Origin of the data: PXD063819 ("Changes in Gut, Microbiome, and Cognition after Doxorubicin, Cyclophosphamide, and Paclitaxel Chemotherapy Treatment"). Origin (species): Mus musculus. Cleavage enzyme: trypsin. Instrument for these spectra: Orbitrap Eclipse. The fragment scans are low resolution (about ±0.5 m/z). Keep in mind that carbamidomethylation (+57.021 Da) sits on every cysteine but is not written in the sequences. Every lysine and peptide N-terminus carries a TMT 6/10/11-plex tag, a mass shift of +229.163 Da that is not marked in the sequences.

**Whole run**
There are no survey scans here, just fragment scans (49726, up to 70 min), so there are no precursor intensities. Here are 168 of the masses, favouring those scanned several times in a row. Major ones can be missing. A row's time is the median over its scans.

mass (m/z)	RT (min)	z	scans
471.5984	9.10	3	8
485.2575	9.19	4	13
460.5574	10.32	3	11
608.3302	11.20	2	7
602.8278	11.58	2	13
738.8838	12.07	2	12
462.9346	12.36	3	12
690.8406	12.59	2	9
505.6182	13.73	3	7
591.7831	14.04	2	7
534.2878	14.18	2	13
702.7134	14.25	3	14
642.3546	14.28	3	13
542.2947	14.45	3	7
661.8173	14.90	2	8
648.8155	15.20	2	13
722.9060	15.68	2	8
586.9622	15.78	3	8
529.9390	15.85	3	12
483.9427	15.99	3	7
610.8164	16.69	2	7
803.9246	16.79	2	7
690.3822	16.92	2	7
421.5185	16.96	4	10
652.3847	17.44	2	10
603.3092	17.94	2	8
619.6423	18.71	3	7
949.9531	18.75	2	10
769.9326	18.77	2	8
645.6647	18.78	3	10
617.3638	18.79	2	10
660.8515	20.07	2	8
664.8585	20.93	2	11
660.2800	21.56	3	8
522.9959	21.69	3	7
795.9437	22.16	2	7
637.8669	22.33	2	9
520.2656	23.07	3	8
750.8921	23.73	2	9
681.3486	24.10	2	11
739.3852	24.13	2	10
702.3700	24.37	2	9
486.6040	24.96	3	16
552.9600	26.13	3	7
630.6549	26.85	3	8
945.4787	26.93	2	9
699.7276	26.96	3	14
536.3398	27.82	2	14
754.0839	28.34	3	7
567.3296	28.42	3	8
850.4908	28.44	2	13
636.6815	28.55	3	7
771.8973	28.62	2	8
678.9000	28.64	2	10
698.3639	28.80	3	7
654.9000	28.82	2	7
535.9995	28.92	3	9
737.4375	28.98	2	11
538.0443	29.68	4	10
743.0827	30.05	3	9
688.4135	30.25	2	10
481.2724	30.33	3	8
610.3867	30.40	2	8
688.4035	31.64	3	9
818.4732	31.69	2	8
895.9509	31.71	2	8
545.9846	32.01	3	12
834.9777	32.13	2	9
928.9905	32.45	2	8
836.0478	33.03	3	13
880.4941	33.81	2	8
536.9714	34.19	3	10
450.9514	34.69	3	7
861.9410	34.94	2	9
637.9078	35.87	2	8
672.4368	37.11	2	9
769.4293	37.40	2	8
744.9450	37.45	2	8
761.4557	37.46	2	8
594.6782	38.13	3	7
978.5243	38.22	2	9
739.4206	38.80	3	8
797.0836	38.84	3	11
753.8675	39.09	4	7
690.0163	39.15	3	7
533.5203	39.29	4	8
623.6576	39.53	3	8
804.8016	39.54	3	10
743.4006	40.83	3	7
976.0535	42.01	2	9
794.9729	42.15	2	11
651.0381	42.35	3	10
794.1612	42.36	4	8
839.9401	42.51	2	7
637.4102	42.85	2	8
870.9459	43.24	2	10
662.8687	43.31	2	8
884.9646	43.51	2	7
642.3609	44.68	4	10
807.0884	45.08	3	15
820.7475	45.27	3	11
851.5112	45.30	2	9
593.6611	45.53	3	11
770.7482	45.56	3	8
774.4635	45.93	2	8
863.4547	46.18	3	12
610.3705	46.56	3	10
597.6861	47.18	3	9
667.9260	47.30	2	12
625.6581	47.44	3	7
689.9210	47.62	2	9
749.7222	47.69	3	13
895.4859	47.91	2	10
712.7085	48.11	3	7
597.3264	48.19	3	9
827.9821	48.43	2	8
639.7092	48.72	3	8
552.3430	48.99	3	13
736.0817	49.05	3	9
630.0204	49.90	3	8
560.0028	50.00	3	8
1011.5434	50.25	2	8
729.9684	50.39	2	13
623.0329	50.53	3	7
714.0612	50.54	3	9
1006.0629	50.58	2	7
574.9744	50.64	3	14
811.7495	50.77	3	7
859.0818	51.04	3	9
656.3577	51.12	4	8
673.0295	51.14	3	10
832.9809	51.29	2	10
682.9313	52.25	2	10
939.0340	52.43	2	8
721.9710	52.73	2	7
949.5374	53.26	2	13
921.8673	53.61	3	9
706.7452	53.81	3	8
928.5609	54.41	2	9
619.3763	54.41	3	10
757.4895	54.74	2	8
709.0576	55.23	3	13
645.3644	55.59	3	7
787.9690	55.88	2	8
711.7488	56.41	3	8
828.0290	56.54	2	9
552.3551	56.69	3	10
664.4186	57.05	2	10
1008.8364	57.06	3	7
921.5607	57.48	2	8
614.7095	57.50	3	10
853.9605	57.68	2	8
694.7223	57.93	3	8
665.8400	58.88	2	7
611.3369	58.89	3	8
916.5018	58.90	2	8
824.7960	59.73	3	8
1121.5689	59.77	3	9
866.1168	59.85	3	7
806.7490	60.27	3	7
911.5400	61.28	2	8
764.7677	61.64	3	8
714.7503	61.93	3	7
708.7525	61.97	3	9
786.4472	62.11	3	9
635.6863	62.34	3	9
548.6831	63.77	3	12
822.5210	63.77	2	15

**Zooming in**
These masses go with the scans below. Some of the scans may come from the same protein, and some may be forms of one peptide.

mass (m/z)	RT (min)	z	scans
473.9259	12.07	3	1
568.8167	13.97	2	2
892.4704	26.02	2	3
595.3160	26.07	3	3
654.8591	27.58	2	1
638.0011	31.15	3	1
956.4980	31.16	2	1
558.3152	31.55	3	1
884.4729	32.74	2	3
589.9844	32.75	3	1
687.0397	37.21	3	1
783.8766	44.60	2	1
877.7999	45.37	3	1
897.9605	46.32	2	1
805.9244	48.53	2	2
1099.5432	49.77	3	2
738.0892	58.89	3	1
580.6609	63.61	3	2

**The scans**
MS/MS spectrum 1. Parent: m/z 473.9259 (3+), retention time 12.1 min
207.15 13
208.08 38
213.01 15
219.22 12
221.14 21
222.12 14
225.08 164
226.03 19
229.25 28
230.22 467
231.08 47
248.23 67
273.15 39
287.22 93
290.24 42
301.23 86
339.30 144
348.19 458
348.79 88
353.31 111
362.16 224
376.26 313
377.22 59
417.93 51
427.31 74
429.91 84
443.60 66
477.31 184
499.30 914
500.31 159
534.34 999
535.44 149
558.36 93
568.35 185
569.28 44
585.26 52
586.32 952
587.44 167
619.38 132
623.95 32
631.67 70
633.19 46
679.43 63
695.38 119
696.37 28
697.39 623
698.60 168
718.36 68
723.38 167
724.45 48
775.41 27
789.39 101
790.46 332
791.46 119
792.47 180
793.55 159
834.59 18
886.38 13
Ions assigned:
ion	m/z
y1	376.26
y2	477.31
y3	534.34
y4	697.39
y5^2	417.93
b1	287.22
b3	499.30
b4	586.32
b5	723.38
b5^2	362.16
b6	886.38
y4-H2O	679.43
b5-H2O^2	353.31
y1+i	377.22
b3+i	500.31
y3+i	535.44
b4+i	587.44
b5+i	724.45
Likeliest peptide: GPDSHYGTK 99%
Source protein: BTB/POZ domain-containing protein 1 (Btbd1, P58544)

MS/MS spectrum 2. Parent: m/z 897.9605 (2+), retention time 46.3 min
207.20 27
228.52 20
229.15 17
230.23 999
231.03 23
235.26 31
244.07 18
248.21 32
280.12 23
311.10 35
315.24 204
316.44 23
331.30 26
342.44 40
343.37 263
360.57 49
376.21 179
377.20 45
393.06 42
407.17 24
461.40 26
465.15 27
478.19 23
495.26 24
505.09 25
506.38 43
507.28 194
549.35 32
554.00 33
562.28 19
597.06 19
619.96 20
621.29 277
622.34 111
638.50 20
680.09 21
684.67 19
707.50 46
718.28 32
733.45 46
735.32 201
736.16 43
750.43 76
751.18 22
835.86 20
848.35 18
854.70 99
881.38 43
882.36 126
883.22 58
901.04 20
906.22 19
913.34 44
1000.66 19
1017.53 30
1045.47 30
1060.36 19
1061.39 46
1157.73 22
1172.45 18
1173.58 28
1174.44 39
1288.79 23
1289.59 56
Ions assigned:
ion	m/z
y1	376.21
y2	507.28
y3	622.34
y4	750.43
y5	913.34
y7	1174.44
y8	1289.59
b1	343.37
b2	506.38
b3	621.29
b4	735.32
b5	882.36
b6	1045.47
b7	1173.58
b4-NH3	718.28
a1	315.24
a2	478.19
a4	707.50
a6	1017.53
y1+i	377.20
b4+i	736.16
b5+i	883.22
Likeliest peptide: IYDNFYQDMK 99%
Source protein: CAR-like soluble protein (Gm1123, Q1RME4)

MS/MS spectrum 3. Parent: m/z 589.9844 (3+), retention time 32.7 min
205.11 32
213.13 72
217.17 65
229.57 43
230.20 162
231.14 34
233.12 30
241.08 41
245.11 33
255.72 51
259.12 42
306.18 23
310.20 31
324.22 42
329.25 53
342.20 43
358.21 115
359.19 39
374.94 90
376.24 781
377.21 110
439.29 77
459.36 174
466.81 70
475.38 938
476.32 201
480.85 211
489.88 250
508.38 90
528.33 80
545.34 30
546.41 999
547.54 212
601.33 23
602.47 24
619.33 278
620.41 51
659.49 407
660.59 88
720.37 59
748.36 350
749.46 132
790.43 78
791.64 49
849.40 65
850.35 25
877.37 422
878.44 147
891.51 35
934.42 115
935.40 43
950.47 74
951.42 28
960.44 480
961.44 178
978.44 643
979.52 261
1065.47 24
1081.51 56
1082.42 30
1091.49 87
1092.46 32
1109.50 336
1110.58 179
Ions assigned:
ion	m/z
y1	376.24
y2	475.38
y3	546.41
y4	659.49
y5	790.43
y6	891.51
b1	358.21
b2	459.36
b2^2	230.20
b3	619.33
b4	748.36
b4^2	374.94
b5	877.37
b5^2	439.29
b6	978.44
b6^2	489.88
b7	1109.50
y3-H2O	528.33
b3-H2O	601.33
b6-H2O	960.44
b6-H2O^2	480.85
b7-H2O	1091.49
a4	720.37
b1+i	359.19
y1+i	377.21
y2+i	476.32
y3+i	547.54
b3+i	620.41
y4+i	660.59
b4+i	749.46
b5+i	878.44
b6-H2O+i	961.44
b6+i	979.52
b7+i	1110.58
Likeliest peptide: QTCEETMLAVK 99%
Source protein: Carboxypeptidase B (Cpb1, B2RS76)

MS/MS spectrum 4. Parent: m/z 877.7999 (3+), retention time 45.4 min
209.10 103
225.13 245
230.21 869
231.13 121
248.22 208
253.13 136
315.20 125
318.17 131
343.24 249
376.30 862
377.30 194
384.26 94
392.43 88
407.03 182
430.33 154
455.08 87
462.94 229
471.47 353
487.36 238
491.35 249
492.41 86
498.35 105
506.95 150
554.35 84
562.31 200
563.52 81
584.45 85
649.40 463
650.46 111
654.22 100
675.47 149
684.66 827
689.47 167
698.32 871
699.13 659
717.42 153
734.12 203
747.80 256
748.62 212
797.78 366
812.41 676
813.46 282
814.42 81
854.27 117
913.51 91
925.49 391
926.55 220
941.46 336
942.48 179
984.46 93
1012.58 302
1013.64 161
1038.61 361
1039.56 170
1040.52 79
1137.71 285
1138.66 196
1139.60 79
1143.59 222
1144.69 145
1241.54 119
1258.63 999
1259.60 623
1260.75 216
Ions assigned:
ion	m/z
y1	376.30
y2	491.35
y3	562.31
y4	649.40
y5	812.41
y6	925.49
y7	1038.61
y8	1137.71
b1	343.24
b2	430.33
b3	487.36
b4	584.45
b7	941.46
b7^2	471.47
b8	1012.58
b9	1143.59
b10	1258.63
b11^2	698.32
b12^2	747.80
b13^2	797.78
b14^2	854.27
b11-H2O^2	689.47
a1	315.20
a7	913.51
y1+i	377.30
y2+i	492.41
y4+i	650.46
y5+i	813.46
y6+i	926.55
b7+i	942.48
b8+i	1013.64
y7+i	1039.56
y8+i	1138.66
b9+i	1144.69
b10+i	1259.60
Likeliest peptide: LSGPNNEAMDHVVILYSADK 99%
Source protein: CAR-like soluble protein (Gm1123, Q1RME4)

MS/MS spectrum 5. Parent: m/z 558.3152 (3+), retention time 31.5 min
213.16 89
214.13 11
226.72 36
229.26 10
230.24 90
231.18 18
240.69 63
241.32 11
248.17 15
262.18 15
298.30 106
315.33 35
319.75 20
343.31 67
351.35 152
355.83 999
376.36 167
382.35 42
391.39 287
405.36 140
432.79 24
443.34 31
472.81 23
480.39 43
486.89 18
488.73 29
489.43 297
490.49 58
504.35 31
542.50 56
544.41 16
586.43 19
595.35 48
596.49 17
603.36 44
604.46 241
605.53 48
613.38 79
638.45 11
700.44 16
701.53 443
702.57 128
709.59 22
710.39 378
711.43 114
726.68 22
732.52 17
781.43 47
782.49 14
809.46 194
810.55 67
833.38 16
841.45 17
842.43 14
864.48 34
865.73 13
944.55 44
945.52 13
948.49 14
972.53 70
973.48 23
Ions assigned:
ion	m/z
y1	376.36
y2	489.43
y3	604.46
y4	701.53
y4^2	351.35
y5	864.48
y5^2	432.79
b1	343.31
b2	480.39
b2^2	240.69
b3	595.35
b3^2	298.30
b4	710.39
b4^2	355.83
b5	809.46
b5^2	405.36
b6	972.53
a1	315.33
y2+i	490.49
b3+i	596.49
y3+i	605.53
y4+i	702.57
b4+i	711.43
b5+i	810.55
b6+i	973.48
Likeliest peptide: IHDDVYPDLK 99%
Source protein: CAR-like soluble protein (Gm1123, Q1RME4)

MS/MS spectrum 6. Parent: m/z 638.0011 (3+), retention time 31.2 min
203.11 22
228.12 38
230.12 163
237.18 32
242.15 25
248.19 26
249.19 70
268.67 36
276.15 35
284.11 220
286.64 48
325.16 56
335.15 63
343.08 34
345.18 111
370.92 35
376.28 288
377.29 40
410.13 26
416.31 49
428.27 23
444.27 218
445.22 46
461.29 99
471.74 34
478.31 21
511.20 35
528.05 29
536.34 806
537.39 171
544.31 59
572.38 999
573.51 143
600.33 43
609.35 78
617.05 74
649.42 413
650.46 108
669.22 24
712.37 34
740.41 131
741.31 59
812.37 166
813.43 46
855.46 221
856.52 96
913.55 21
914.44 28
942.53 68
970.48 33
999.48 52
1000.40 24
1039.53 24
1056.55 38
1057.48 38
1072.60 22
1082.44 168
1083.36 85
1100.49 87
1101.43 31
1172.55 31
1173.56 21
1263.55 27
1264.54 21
Ions assigned:
ion	m/z
y1	376.28
y2	536.34
y2^2	268.67
y3	649.42
y3^2	325.16
y4	812.37
y5	913.55
y6	970.48
y7	1057.48
y8	1172.55
b1	345.18
b2	444.27
b3	572.38
b5	740.41
b6	855.46
b6^2	428.27
b7	942.53
b7^2	471.74
b8	999.48
b9	1100.49
b10	1263.55
y7-H2O	1039.53
b9-H2O	1082.44
a2	416.31
a3	544.31
y1+i	377.29
b2+i	445.22
y2+i	537.39
b3+i	573.51
y3+i	650.46
b5+i	741.31
y4+i	813.43
b6+i	856.52
b8+i	1000.40
b9-H2O+i	1083.36
b9+i	1101.43
y8+i	1173.56
b10+i	1264.54
Likeliest peptide: DVQPADSGTYLCK 99%
Source protein: CAR-like soluble protein (Gm1123, Q1RME4)

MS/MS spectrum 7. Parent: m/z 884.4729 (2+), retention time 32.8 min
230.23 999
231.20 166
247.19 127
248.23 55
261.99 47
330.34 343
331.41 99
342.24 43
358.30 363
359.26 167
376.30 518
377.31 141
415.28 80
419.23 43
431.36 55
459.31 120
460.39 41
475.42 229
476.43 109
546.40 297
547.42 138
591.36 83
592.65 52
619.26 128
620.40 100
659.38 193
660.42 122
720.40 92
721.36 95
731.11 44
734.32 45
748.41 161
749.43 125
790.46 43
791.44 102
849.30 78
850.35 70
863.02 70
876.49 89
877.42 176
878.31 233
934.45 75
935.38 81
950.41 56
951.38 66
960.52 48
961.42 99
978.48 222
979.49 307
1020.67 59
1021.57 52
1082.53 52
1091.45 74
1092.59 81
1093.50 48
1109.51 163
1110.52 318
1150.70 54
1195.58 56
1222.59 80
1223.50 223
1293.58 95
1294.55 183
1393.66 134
Same neutral mass as scan 3, at another charge and at about the same time. Recurring here: that scan's b5, b6, b7, y1, y2, y3, y4 and y5.
Ions assigned:
ion	m/z
y1	376.30
y2	475.42
y3	546.40
y4	659.38
y5	790.46
y7	1020.67
b1	358.30
b2	459.31
b3	619.26
b4	748.41
b5	877.42
b6	978.48
b7	1109.51
b8	1222.59
b9	1293.58
y10-NH3	1393.66
b6-H2O	960.52
b6-NH3	961.42
b7-H2O	1091.45
a1	330.34
a2	431.36
a3	591.36
a4	720.40
a6	950.41
y1+i	377.31
b2+i	460.39
y3+i	547.42
Likeliest peptide: QTCEETMLAVK 99%
Source protein: Carboxypeptidase B (Cpb1, B2RS76)

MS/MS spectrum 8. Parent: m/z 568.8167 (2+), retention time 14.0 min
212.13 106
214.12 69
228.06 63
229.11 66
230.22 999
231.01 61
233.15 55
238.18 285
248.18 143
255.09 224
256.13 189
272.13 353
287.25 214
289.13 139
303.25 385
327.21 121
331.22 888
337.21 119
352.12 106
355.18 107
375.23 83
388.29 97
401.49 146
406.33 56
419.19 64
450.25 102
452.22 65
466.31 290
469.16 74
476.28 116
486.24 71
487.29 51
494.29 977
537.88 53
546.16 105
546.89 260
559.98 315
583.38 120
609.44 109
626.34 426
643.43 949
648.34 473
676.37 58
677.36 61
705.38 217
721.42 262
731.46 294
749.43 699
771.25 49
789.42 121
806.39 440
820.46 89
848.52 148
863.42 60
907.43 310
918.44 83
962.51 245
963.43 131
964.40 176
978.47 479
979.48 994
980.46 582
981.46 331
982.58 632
Ions assigned:
ion	m/z
y2	289.13
y3	388.29
y5	546.16
y6	643.43
y7	806.39
b1	331.22
b2	494.29
b4	648.34
b5	749.43
b6	848.52
b7	962.51
y7-NH3	789.42
b2-H2O	476.28
b5-H2O	731.46
a1	303.25
a2	466.31
a5	721.42
a6	820.46
precursor-H2O^2	559.98
b7+i	963.43
Likeliest peptide: TYPGTVNR 99%
Source protein: CAR-like soluble protein (Gm1123, Q1RME4)

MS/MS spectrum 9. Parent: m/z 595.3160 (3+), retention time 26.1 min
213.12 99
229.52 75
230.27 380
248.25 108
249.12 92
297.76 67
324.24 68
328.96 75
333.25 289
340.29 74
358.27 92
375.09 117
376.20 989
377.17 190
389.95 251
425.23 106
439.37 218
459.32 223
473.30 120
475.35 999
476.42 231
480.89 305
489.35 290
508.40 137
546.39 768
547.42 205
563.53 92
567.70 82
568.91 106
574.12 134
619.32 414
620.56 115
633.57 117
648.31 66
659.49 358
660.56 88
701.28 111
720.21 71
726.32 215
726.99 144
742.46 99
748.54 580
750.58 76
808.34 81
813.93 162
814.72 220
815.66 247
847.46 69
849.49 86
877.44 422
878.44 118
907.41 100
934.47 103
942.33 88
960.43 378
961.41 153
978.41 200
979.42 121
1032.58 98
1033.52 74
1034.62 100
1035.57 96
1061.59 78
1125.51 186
Compared with scan 3, this peptide measures about 15.99 Da heavier. Shared peaks include scan 3's b4, b5, b5^2, b6, y1, y2, y3 and y4. Shifted by that mass: that scan's b7 to 1125.51.
Ions assigned:
ion	m/z
y1	376.20
y2	475.35
y3	546.39
y4	659.49
b1	358.27
b2	459.32
b2^2	230.27
b3	619.32
b4	748.54
b5	877.44
b5^2	439.37
b6	978.41
b7	1125.51
b7^2	563.53
b6-H2O	960.43
b6-H2O^2	480.89
y1+i	377.17
y2+i	476.42
y3+i	547.42
y4+i	660.56
b5+i	878.44
b6-H2O+i	961.41
b6+i	979.42
Likeliest peptide: QTCEETM(ox)LAVK 99%
Source protein: Carboxypeptidase B (Cpb1, B2RS76)

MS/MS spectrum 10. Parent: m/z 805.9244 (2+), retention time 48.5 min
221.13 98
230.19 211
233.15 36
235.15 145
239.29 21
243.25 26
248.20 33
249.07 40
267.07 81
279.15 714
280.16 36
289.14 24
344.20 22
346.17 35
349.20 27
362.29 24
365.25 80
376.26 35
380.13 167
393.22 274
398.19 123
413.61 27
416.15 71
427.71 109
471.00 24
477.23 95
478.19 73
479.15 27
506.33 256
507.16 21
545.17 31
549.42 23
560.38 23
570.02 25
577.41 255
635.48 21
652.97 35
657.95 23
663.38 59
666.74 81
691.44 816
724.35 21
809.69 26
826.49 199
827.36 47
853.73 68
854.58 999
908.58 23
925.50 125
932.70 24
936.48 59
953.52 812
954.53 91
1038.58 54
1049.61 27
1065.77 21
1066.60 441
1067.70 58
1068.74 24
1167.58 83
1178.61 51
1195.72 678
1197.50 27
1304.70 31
Ions assigned:
ion	m/z
y2	279.15
y3	416.15
y4	545.17
b1	393.22
b2	506.33
b3	577.41
b4	691.44
b5	854.58
b6	953.52
b7	1066.60
b8	1195.72
y3-H2O	398.19
b3-NH3	560.38
b6-NH3	936.48
b7-NH3	1049.61
b8-NH3	1178.61
a1	365.25
a3	549.42
a4	663.38
a5	826.49
a6	925.50
a8	1167.58
a9	1304.70
b2+i	507.16
b6+i	954.53
b7+i	1067.70
Likeliest peptide: YIANYVLEHPY 99%
Source protein: Carboxypeptidase B (Cpb1, B2RS76)

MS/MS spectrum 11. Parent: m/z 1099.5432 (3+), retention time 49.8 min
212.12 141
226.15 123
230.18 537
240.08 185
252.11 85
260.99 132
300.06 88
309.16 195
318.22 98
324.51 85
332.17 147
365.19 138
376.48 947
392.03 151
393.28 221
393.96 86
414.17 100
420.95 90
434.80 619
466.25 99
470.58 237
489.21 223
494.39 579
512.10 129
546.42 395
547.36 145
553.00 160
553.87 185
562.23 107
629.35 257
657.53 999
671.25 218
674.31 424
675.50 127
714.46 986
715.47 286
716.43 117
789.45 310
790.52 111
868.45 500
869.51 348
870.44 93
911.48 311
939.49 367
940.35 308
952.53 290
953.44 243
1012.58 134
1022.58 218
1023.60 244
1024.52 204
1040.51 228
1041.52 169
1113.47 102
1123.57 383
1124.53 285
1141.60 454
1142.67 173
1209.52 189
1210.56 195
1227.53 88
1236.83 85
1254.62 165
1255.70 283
Ions assigned:
ion	m/z
y1	376.48
y3	546.42
y4	674.31
y5	789.45
y6	952.53
y7	1023.60
b1	393.28
b2	494.39
b4	714.46
b6	868.45
b6^2	434.80
b7	939.49
b8	1040.51
b9	1141.60
b9-H2O	1123.57
a1	365.19
a2	466.25
a3	629.35
a7	911.48
a8	1012.58
b10 or b22^2	1254.62
y3+i	547.36
y4+i	675.50
b4+i	715.47
y5+i	790.52
b6+i	869.51
b8+i	1041.52
b9-H2O+i	1124.53
b9+i	1142.67
Likeliest peptide: YTYGPGATTIYPAAGGSDDWAYDQGIK 99%
Source protein: Carboxypeptidase B (Cpb1, B2RS76)

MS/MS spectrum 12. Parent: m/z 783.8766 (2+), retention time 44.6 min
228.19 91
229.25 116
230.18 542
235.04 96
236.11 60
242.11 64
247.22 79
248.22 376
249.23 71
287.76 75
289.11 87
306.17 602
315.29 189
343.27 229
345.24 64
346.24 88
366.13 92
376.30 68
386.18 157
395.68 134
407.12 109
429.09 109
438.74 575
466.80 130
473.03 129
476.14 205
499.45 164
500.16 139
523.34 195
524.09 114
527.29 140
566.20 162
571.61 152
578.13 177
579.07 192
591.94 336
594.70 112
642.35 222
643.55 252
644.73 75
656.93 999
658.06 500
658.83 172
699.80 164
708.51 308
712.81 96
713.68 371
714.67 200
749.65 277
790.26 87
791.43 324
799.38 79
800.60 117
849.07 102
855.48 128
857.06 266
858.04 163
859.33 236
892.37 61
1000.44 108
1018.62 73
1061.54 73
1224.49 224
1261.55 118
Ions assigned:
ion	m/z
y2	306.17
y6	859.33
y8	1061.54
y9	1224.49
b1	343.27
b4	708.51
b5	855.48
b6	1018.62
b8	1261.55
y2-NH3	289.11
b6-H2O	1000.44
a1	315.29
Likeliest peptide: IYSDFYQDMR 90%
Source protein: CAR-like soluble protein (Gm1123, Q1RME4)

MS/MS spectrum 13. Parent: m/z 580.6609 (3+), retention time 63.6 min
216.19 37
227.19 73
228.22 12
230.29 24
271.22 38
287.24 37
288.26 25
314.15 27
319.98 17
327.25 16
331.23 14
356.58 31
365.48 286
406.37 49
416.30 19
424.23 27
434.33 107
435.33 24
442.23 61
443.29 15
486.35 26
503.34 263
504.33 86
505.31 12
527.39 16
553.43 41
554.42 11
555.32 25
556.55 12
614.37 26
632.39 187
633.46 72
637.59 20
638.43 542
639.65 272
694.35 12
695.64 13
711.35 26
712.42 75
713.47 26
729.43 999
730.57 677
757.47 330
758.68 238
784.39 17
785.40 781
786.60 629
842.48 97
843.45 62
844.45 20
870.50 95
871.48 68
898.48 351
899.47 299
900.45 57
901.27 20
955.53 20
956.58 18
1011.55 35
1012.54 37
Ions assigned:
ion	m/z
y4	503.34
y5	632.39
y6	729.43
y6^2	365.48
y7	842.48
b1	287.24
b2	434.33
b4	638.43
b5	785.40
b6	898.48
b7	1011.55
y2-NH3	271.22
y4-NH3	486.35
y5-H2O	614.37
y6-NH3	712.42
a2	406.37
a3	553.43
a5	757.47
a6	870.50
b2+i	435.33
y4+i	504.33
y5+i	633.46
y6-NH3+i	713.47
y7+i	843.45
Likeliest peptide: GFFGFLLPESQIR 99%
Source protein: Carboxypeptidase B (Cpb1, B2RS76)

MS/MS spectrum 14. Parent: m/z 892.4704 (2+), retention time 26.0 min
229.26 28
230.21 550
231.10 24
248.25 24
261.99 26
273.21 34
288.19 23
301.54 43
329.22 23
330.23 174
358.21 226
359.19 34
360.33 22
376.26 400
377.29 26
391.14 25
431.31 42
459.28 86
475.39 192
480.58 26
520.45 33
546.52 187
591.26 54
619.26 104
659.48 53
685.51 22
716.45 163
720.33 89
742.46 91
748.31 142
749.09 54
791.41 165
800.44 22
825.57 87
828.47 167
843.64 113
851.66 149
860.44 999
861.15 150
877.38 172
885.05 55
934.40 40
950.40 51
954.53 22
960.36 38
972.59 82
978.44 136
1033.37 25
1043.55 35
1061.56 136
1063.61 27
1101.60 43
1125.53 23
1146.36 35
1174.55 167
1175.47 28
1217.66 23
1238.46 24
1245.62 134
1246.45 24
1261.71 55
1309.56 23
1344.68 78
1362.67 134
Same neutral mass as scan 9, in a different charge state and at about the same time. Shared peaks include scan 9's b4, b5, b6, b7, y1, y2, y3 and y4.
Ions assigned:
ion	m/z
y1	376.26
y2	475.39
y3	546.52
y4	659.48
b1	358.21
b2	459.28
b3	619.26
b4	748.31
b5	877.38
b6	978.44
b7	1125.53
b8	1238.46
b9	1309.56
b5-NH3	860.44
b6-H2O	960.36
a1	330.23
a2	431.31
a3	591.26
a4	720.33
a6	950.40
y1+i	377.29
Likeliest peptide: QTCEETM(ox)LAVK 99%
Source protein: Carboxypeptidase B (Cpb1, B2RS76)

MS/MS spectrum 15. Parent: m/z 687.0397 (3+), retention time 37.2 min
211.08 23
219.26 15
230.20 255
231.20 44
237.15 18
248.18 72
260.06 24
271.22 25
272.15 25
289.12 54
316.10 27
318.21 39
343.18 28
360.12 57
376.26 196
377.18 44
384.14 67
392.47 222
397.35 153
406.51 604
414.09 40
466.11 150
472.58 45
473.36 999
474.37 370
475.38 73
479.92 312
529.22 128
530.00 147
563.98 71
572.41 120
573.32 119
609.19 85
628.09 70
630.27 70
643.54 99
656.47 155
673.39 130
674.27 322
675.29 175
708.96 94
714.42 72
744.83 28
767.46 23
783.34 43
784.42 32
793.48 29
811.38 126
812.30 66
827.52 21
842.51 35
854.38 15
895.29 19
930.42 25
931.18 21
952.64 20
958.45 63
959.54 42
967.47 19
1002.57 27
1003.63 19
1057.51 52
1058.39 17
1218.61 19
Ions assigned:
ion	m/z
y1	376.26
y2	473.36
y3	572.41
y4	643.54
y5	714.42
y7	1002.57
b4	674.27
b5	811.38
b5^2	406.51
b6	958.45
b6^2	479.92
b7	1057.51
b7^2	529.22
b8^2	609.19
b9^2	673.39
b10^2	708.96
b4-H2O	656.47
b5-H2O^2	397.35
y1+i	377.18
y2+i	474.37
b4+i	675.29
b5+i	812.30
b6+i	959.54
y7+i	1003.63
b7+i	1058.39
Likeliest peptide: EDVTHFVCQAAVPK 99%
Source protein: AP-1 complex subunit gamma-like 2 (Ap1g2, O88512)

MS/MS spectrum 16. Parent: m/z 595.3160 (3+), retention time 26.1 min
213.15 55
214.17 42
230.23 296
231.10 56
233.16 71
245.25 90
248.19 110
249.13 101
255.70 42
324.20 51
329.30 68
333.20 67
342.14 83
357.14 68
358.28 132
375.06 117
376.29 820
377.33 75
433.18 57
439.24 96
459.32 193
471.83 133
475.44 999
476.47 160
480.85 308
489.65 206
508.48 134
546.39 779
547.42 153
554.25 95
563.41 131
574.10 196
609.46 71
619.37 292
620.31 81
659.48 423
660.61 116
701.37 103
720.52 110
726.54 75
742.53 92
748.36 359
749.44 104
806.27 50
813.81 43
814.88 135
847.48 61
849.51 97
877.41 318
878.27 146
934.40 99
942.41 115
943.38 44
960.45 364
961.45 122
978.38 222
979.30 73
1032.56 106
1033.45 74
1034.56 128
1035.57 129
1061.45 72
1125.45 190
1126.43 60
Same precursor as scan 9 and at about the same time. Recurring here: scan 9's b5^2, b6, b7, b7^2, y1, y2, y3 and y4.
Ions assigned:
ion	m/z
y1	376.29
y2	475.44
y3	546.39
y4	659.48
b1	358.28
b2	459.32
b3	619.37
b4	748.36
b5	877.41
b5^2	439.24
b6	978.38
b6^2	489.65
b7	1125.45
b7^2	563.41
b6-H2O	960.45
b6-H2O^2	480.85
b7-H2O^2	554.25
y1+i	377.33
y2+i	476.47
y3+i	547.42
b3+i	620.31
y4+i	660.61
b4+i	749.44
b5+i	878.27
b6-H2O+i	961.45
b6+i	979.30
b7+i	1126.43
Likeliest peptide: QTCEETM(ox)LAVK 99%
Source protein: Carboxypeptidase B (Cpb1, B2RS76)

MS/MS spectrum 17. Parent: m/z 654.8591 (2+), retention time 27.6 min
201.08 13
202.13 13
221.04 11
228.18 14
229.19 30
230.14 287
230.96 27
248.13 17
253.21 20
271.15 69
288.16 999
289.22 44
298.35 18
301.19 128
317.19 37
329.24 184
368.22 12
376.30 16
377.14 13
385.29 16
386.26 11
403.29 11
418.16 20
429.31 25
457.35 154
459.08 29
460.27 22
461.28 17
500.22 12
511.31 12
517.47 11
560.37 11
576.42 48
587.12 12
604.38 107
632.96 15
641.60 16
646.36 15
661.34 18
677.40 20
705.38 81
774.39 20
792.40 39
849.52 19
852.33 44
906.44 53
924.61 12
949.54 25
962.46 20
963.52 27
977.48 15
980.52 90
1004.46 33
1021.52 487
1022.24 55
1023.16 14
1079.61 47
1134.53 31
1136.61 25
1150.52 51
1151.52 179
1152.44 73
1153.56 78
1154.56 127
Ions assigned:
ion	m/z
y2	288.16
y7	852.33
y8	980.52
b1	329.24
b2	457.35
b5	792.40
b6	906.44
b7	1021.52
b8	1134.53
y2-NH3	271.15
y8-H2O	962.46
y8-NH3	963.52
b7-NH3	1004.46
a1	301.19
a2	429.31
a3	576.42
b3 or y5	604.38
y6 or b4	705.38
Likeliest peptide: VQFTSNDIR 99%
Source protein: CAR-like soluble protein (Gm1123, Q1RME4)

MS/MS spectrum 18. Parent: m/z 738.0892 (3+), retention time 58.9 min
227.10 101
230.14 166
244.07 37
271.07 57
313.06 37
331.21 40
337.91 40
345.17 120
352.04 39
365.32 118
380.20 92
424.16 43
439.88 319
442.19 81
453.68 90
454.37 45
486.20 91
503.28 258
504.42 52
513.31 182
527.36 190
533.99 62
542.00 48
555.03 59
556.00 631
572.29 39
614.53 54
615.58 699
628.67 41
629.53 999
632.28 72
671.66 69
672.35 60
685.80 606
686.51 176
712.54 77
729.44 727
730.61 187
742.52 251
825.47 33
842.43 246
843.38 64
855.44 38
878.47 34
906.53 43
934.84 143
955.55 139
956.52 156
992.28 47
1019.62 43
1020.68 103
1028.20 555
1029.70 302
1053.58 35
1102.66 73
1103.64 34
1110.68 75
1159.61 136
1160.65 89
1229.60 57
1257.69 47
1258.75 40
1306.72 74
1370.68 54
Compared with scan 13, the neutral mass is about 472.28 Da heavier. Recurring here: scan 13's y4, y5, y6, y6^2 and y7. Moved by the same mass: scan 13's b2 to 906.53 (b4 here), b4 to 1110.68 (b6 here), b5 to 1257.69 (b7 here), b6 to 1370.68 (b8 here).
Ions assigned:
ion	m/z
y4	503.28
y5	632.28
y6	729.44
y6^2	365.32
y7	842.43
y8	955.55
y9	1102.66
y10	1159.61
y11	1306.72
y14^2	934.84
b1	345.17
b3^2	380.20
b4	906.53
b4^2	453.68
b5	1053.58
b5^2	527.36
b6	1110.68
b6^2	556.00
b7	1257.69
b7^2	629.53
b8	1370.68
b8^2	685.80
b11^2	855.44
b14^2	1019.62
y2-NH3	271.07
y4-NH3	486.20
y7-NH3	825.47
b9^2 or b3-NH3	742.52
y4+i	504.42
y6+i	730.61
y7+i	843.38
y9+i	1103.64
y10+i	1160.65
b7+i	1258.75
Likeliest peptide: DKGFFGFLLPESQIR 99%
Source protein: Carboxypeptidase B (Cpb1, B2RS76)

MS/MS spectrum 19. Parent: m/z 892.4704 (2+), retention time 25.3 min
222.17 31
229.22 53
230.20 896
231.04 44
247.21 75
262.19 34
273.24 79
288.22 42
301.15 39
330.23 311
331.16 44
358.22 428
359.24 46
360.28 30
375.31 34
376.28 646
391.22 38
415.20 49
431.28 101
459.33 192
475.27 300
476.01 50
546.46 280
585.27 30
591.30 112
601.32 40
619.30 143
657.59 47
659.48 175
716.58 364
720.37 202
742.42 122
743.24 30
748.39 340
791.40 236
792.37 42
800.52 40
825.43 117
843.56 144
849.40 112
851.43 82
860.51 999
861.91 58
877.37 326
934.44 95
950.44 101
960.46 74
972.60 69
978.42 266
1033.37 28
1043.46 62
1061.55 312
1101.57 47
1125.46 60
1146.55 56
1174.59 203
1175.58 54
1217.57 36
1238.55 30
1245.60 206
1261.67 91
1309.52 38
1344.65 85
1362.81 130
Same precursor as scan 14. The peaks in common include scan 14's b6, b7, b8, b9, y1, y2, y3 and y4.
Ions assigned:
ion	m/z
y1	376.28
y2	475.27
y3	546.46
y4	659.48
b1	358.22
b2	459.33
b3	619.30
b4	748.39
b5	877.37
b6	978.42
b7	1125.46
b8	1238.55
b9	1309.52
b3-H2O	601.32
b6-H2O	960.46
a1	330.23
a2	431.28
a3	591.30
a4	720.37
a5	849.40
a6	950.44
Likeliest peptide: QTCEETM(ox)LAVK 99%
Source protein: Carboxypeptidase B (Cpb1, B2RS76)

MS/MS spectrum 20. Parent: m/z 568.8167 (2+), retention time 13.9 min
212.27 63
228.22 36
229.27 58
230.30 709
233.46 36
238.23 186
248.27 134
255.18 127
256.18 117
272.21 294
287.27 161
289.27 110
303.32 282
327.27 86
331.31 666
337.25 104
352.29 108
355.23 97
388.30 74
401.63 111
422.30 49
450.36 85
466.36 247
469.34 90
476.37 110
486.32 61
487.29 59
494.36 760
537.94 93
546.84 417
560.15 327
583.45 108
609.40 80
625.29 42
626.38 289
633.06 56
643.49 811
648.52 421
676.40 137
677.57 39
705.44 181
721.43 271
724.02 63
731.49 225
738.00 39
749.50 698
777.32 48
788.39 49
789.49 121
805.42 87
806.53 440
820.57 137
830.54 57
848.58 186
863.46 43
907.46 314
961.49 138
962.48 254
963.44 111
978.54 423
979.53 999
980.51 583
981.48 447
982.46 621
The same precursor as scan 8 and at about the same time. Shared peaks include scan 8's b4, b5, b6, b7, y2, y3, y6 and y7.
Ions assigned:
ion	m/z
y2	289.27
y3	388.30
y6	643.49
y7	806.53
b1	331.31
b2	494.36
b4	648.52
b5	749.50
b6	848.58
b7	962.48
y2-NH3	272.21
y6-H2O	625.29
y6-NH3	626.38
y7-H2O	788.39
y7-NH3	789.49
b2-H2O	476.37
b5-H2O	731.49
b6-H2O	830.54
a1	303.32
a2	466.36
a6	820.57
precursor-H2O^2	560.15
b7+i	963.44
Likeliest peptide: TYPGTVNR 99%
Source protein: CAR-like soluble protein (Gm1123, Q1RME4)

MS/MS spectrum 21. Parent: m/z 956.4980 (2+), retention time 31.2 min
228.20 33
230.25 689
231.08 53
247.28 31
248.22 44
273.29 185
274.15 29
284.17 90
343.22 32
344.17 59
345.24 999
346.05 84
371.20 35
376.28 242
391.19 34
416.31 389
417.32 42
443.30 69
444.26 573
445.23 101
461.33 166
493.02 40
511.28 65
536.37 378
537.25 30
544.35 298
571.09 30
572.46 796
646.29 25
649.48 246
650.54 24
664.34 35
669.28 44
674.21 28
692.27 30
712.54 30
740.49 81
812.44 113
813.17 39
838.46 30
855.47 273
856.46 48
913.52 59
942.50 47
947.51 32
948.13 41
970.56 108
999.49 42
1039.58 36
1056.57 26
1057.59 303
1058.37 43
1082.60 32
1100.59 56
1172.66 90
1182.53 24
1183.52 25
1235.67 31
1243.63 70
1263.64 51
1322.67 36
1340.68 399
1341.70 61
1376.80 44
The same neutral mass as scan 6, in a different charge state and at about the same time. Shared peaks include scan 6's y1, y2, y3, y4, y5, y6, y7 and y8.
Ions assigned:
ion	m/z
y1	376.28
y2	536.37
y3	649.48
y4	812.44
y5	913.52
y6	970.56
y7	1057.59
y8	1172.66
y9	1243.63
y10	1340.68
b1	345.24
b2	444.26
b3	572.46
b4	669.28
b5	740.49
b6	855.47
b7	942.50
b8	999.49
b9	1100.59
b10	1263.64
b11	1376.80
y7-H2O	1039.58
y10-H2O	1322.67
b6-NH3	838.46
b9-H2O	1082.60
a2	416.31
a3	544.35
a5	712.54
a10	1235.67
precursor-H2O^2	947.51
b2+i	445.23
y2+i	537.25
y3+i	650.54
b6+i	856.46
y10+i	1341.70
Likeliest peptide: DVQPADSGTYLCK 99%
Source protein: CAR-like soluble protein (Gm1123, Q1RME4)

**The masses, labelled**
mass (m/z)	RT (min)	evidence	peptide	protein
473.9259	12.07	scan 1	GPDSHYGTK	Btbd1
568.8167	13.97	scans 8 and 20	TYPGTVNR	CAR-like soluble protein (Q1RME4)
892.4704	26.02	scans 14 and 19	QTCEETM(ox)LAVK	Cpb1
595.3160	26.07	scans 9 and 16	QTCEETM(ox)LAVK	Cpb1
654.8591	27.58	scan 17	VQFTSNDIR	CAR-like soluble protein (Q1RME4)
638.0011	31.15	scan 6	DVQPADSGTYLCK	CAR-like soluble protein (Q1RME4)
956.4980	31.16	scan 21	DVQPADSGTYLCK	CAR-like soluble protein (Q1RME4)
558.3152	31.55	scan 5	IHDDVYPDLK	CAR-like soluble protein (Q1RME4)
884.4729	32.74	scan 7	QTCEETMLAVK	Cpb1
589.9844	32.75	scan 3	QTCEETMLAVK	Cpb1
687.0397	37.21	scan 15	EDVTHFVCQAAVPK	Ap1g2
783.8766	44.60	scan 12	IYSDFYQDMR	CAR-like soluble protein (Q1RME4)
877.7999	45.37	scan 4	LSGPNNEAMDHVVILYSADK	CAR-like soluble protein (Q1RME4)
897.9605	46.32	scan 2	IYDNFYQDMK	CAR-like soluble protein (Q1RME4)
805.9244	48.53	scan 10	YIANYVLEHPY	Cpb1
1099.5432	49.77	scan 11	YTYGPGATTIYPAAGGSDDWAYDQGIK	Cpb1
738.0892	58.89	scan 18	DKGFFGFLLPESQIR	Cpb1
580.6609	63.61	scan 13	GFFGFLLPESQIR	Cpb1

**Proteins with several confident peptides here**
- Scans 2, 4, 5, 6, 8, 12, 17, 20 and 21: 7 peptides of CAR-like soluble protein (Gm1123, Q1RME4). These scans cover residues 80-89, 110-122, 185-214, 250-257, 330-339 and 342-350 of its 390 residues.
- Scans 3, 7, 9, 10, 11, 13, 14, 16, 18 and 19: 5 peptides of Carboxypeptidase B (Cpb1, B2RS76). These scans cover residues 344-370 and 379-415 of its 415 residues.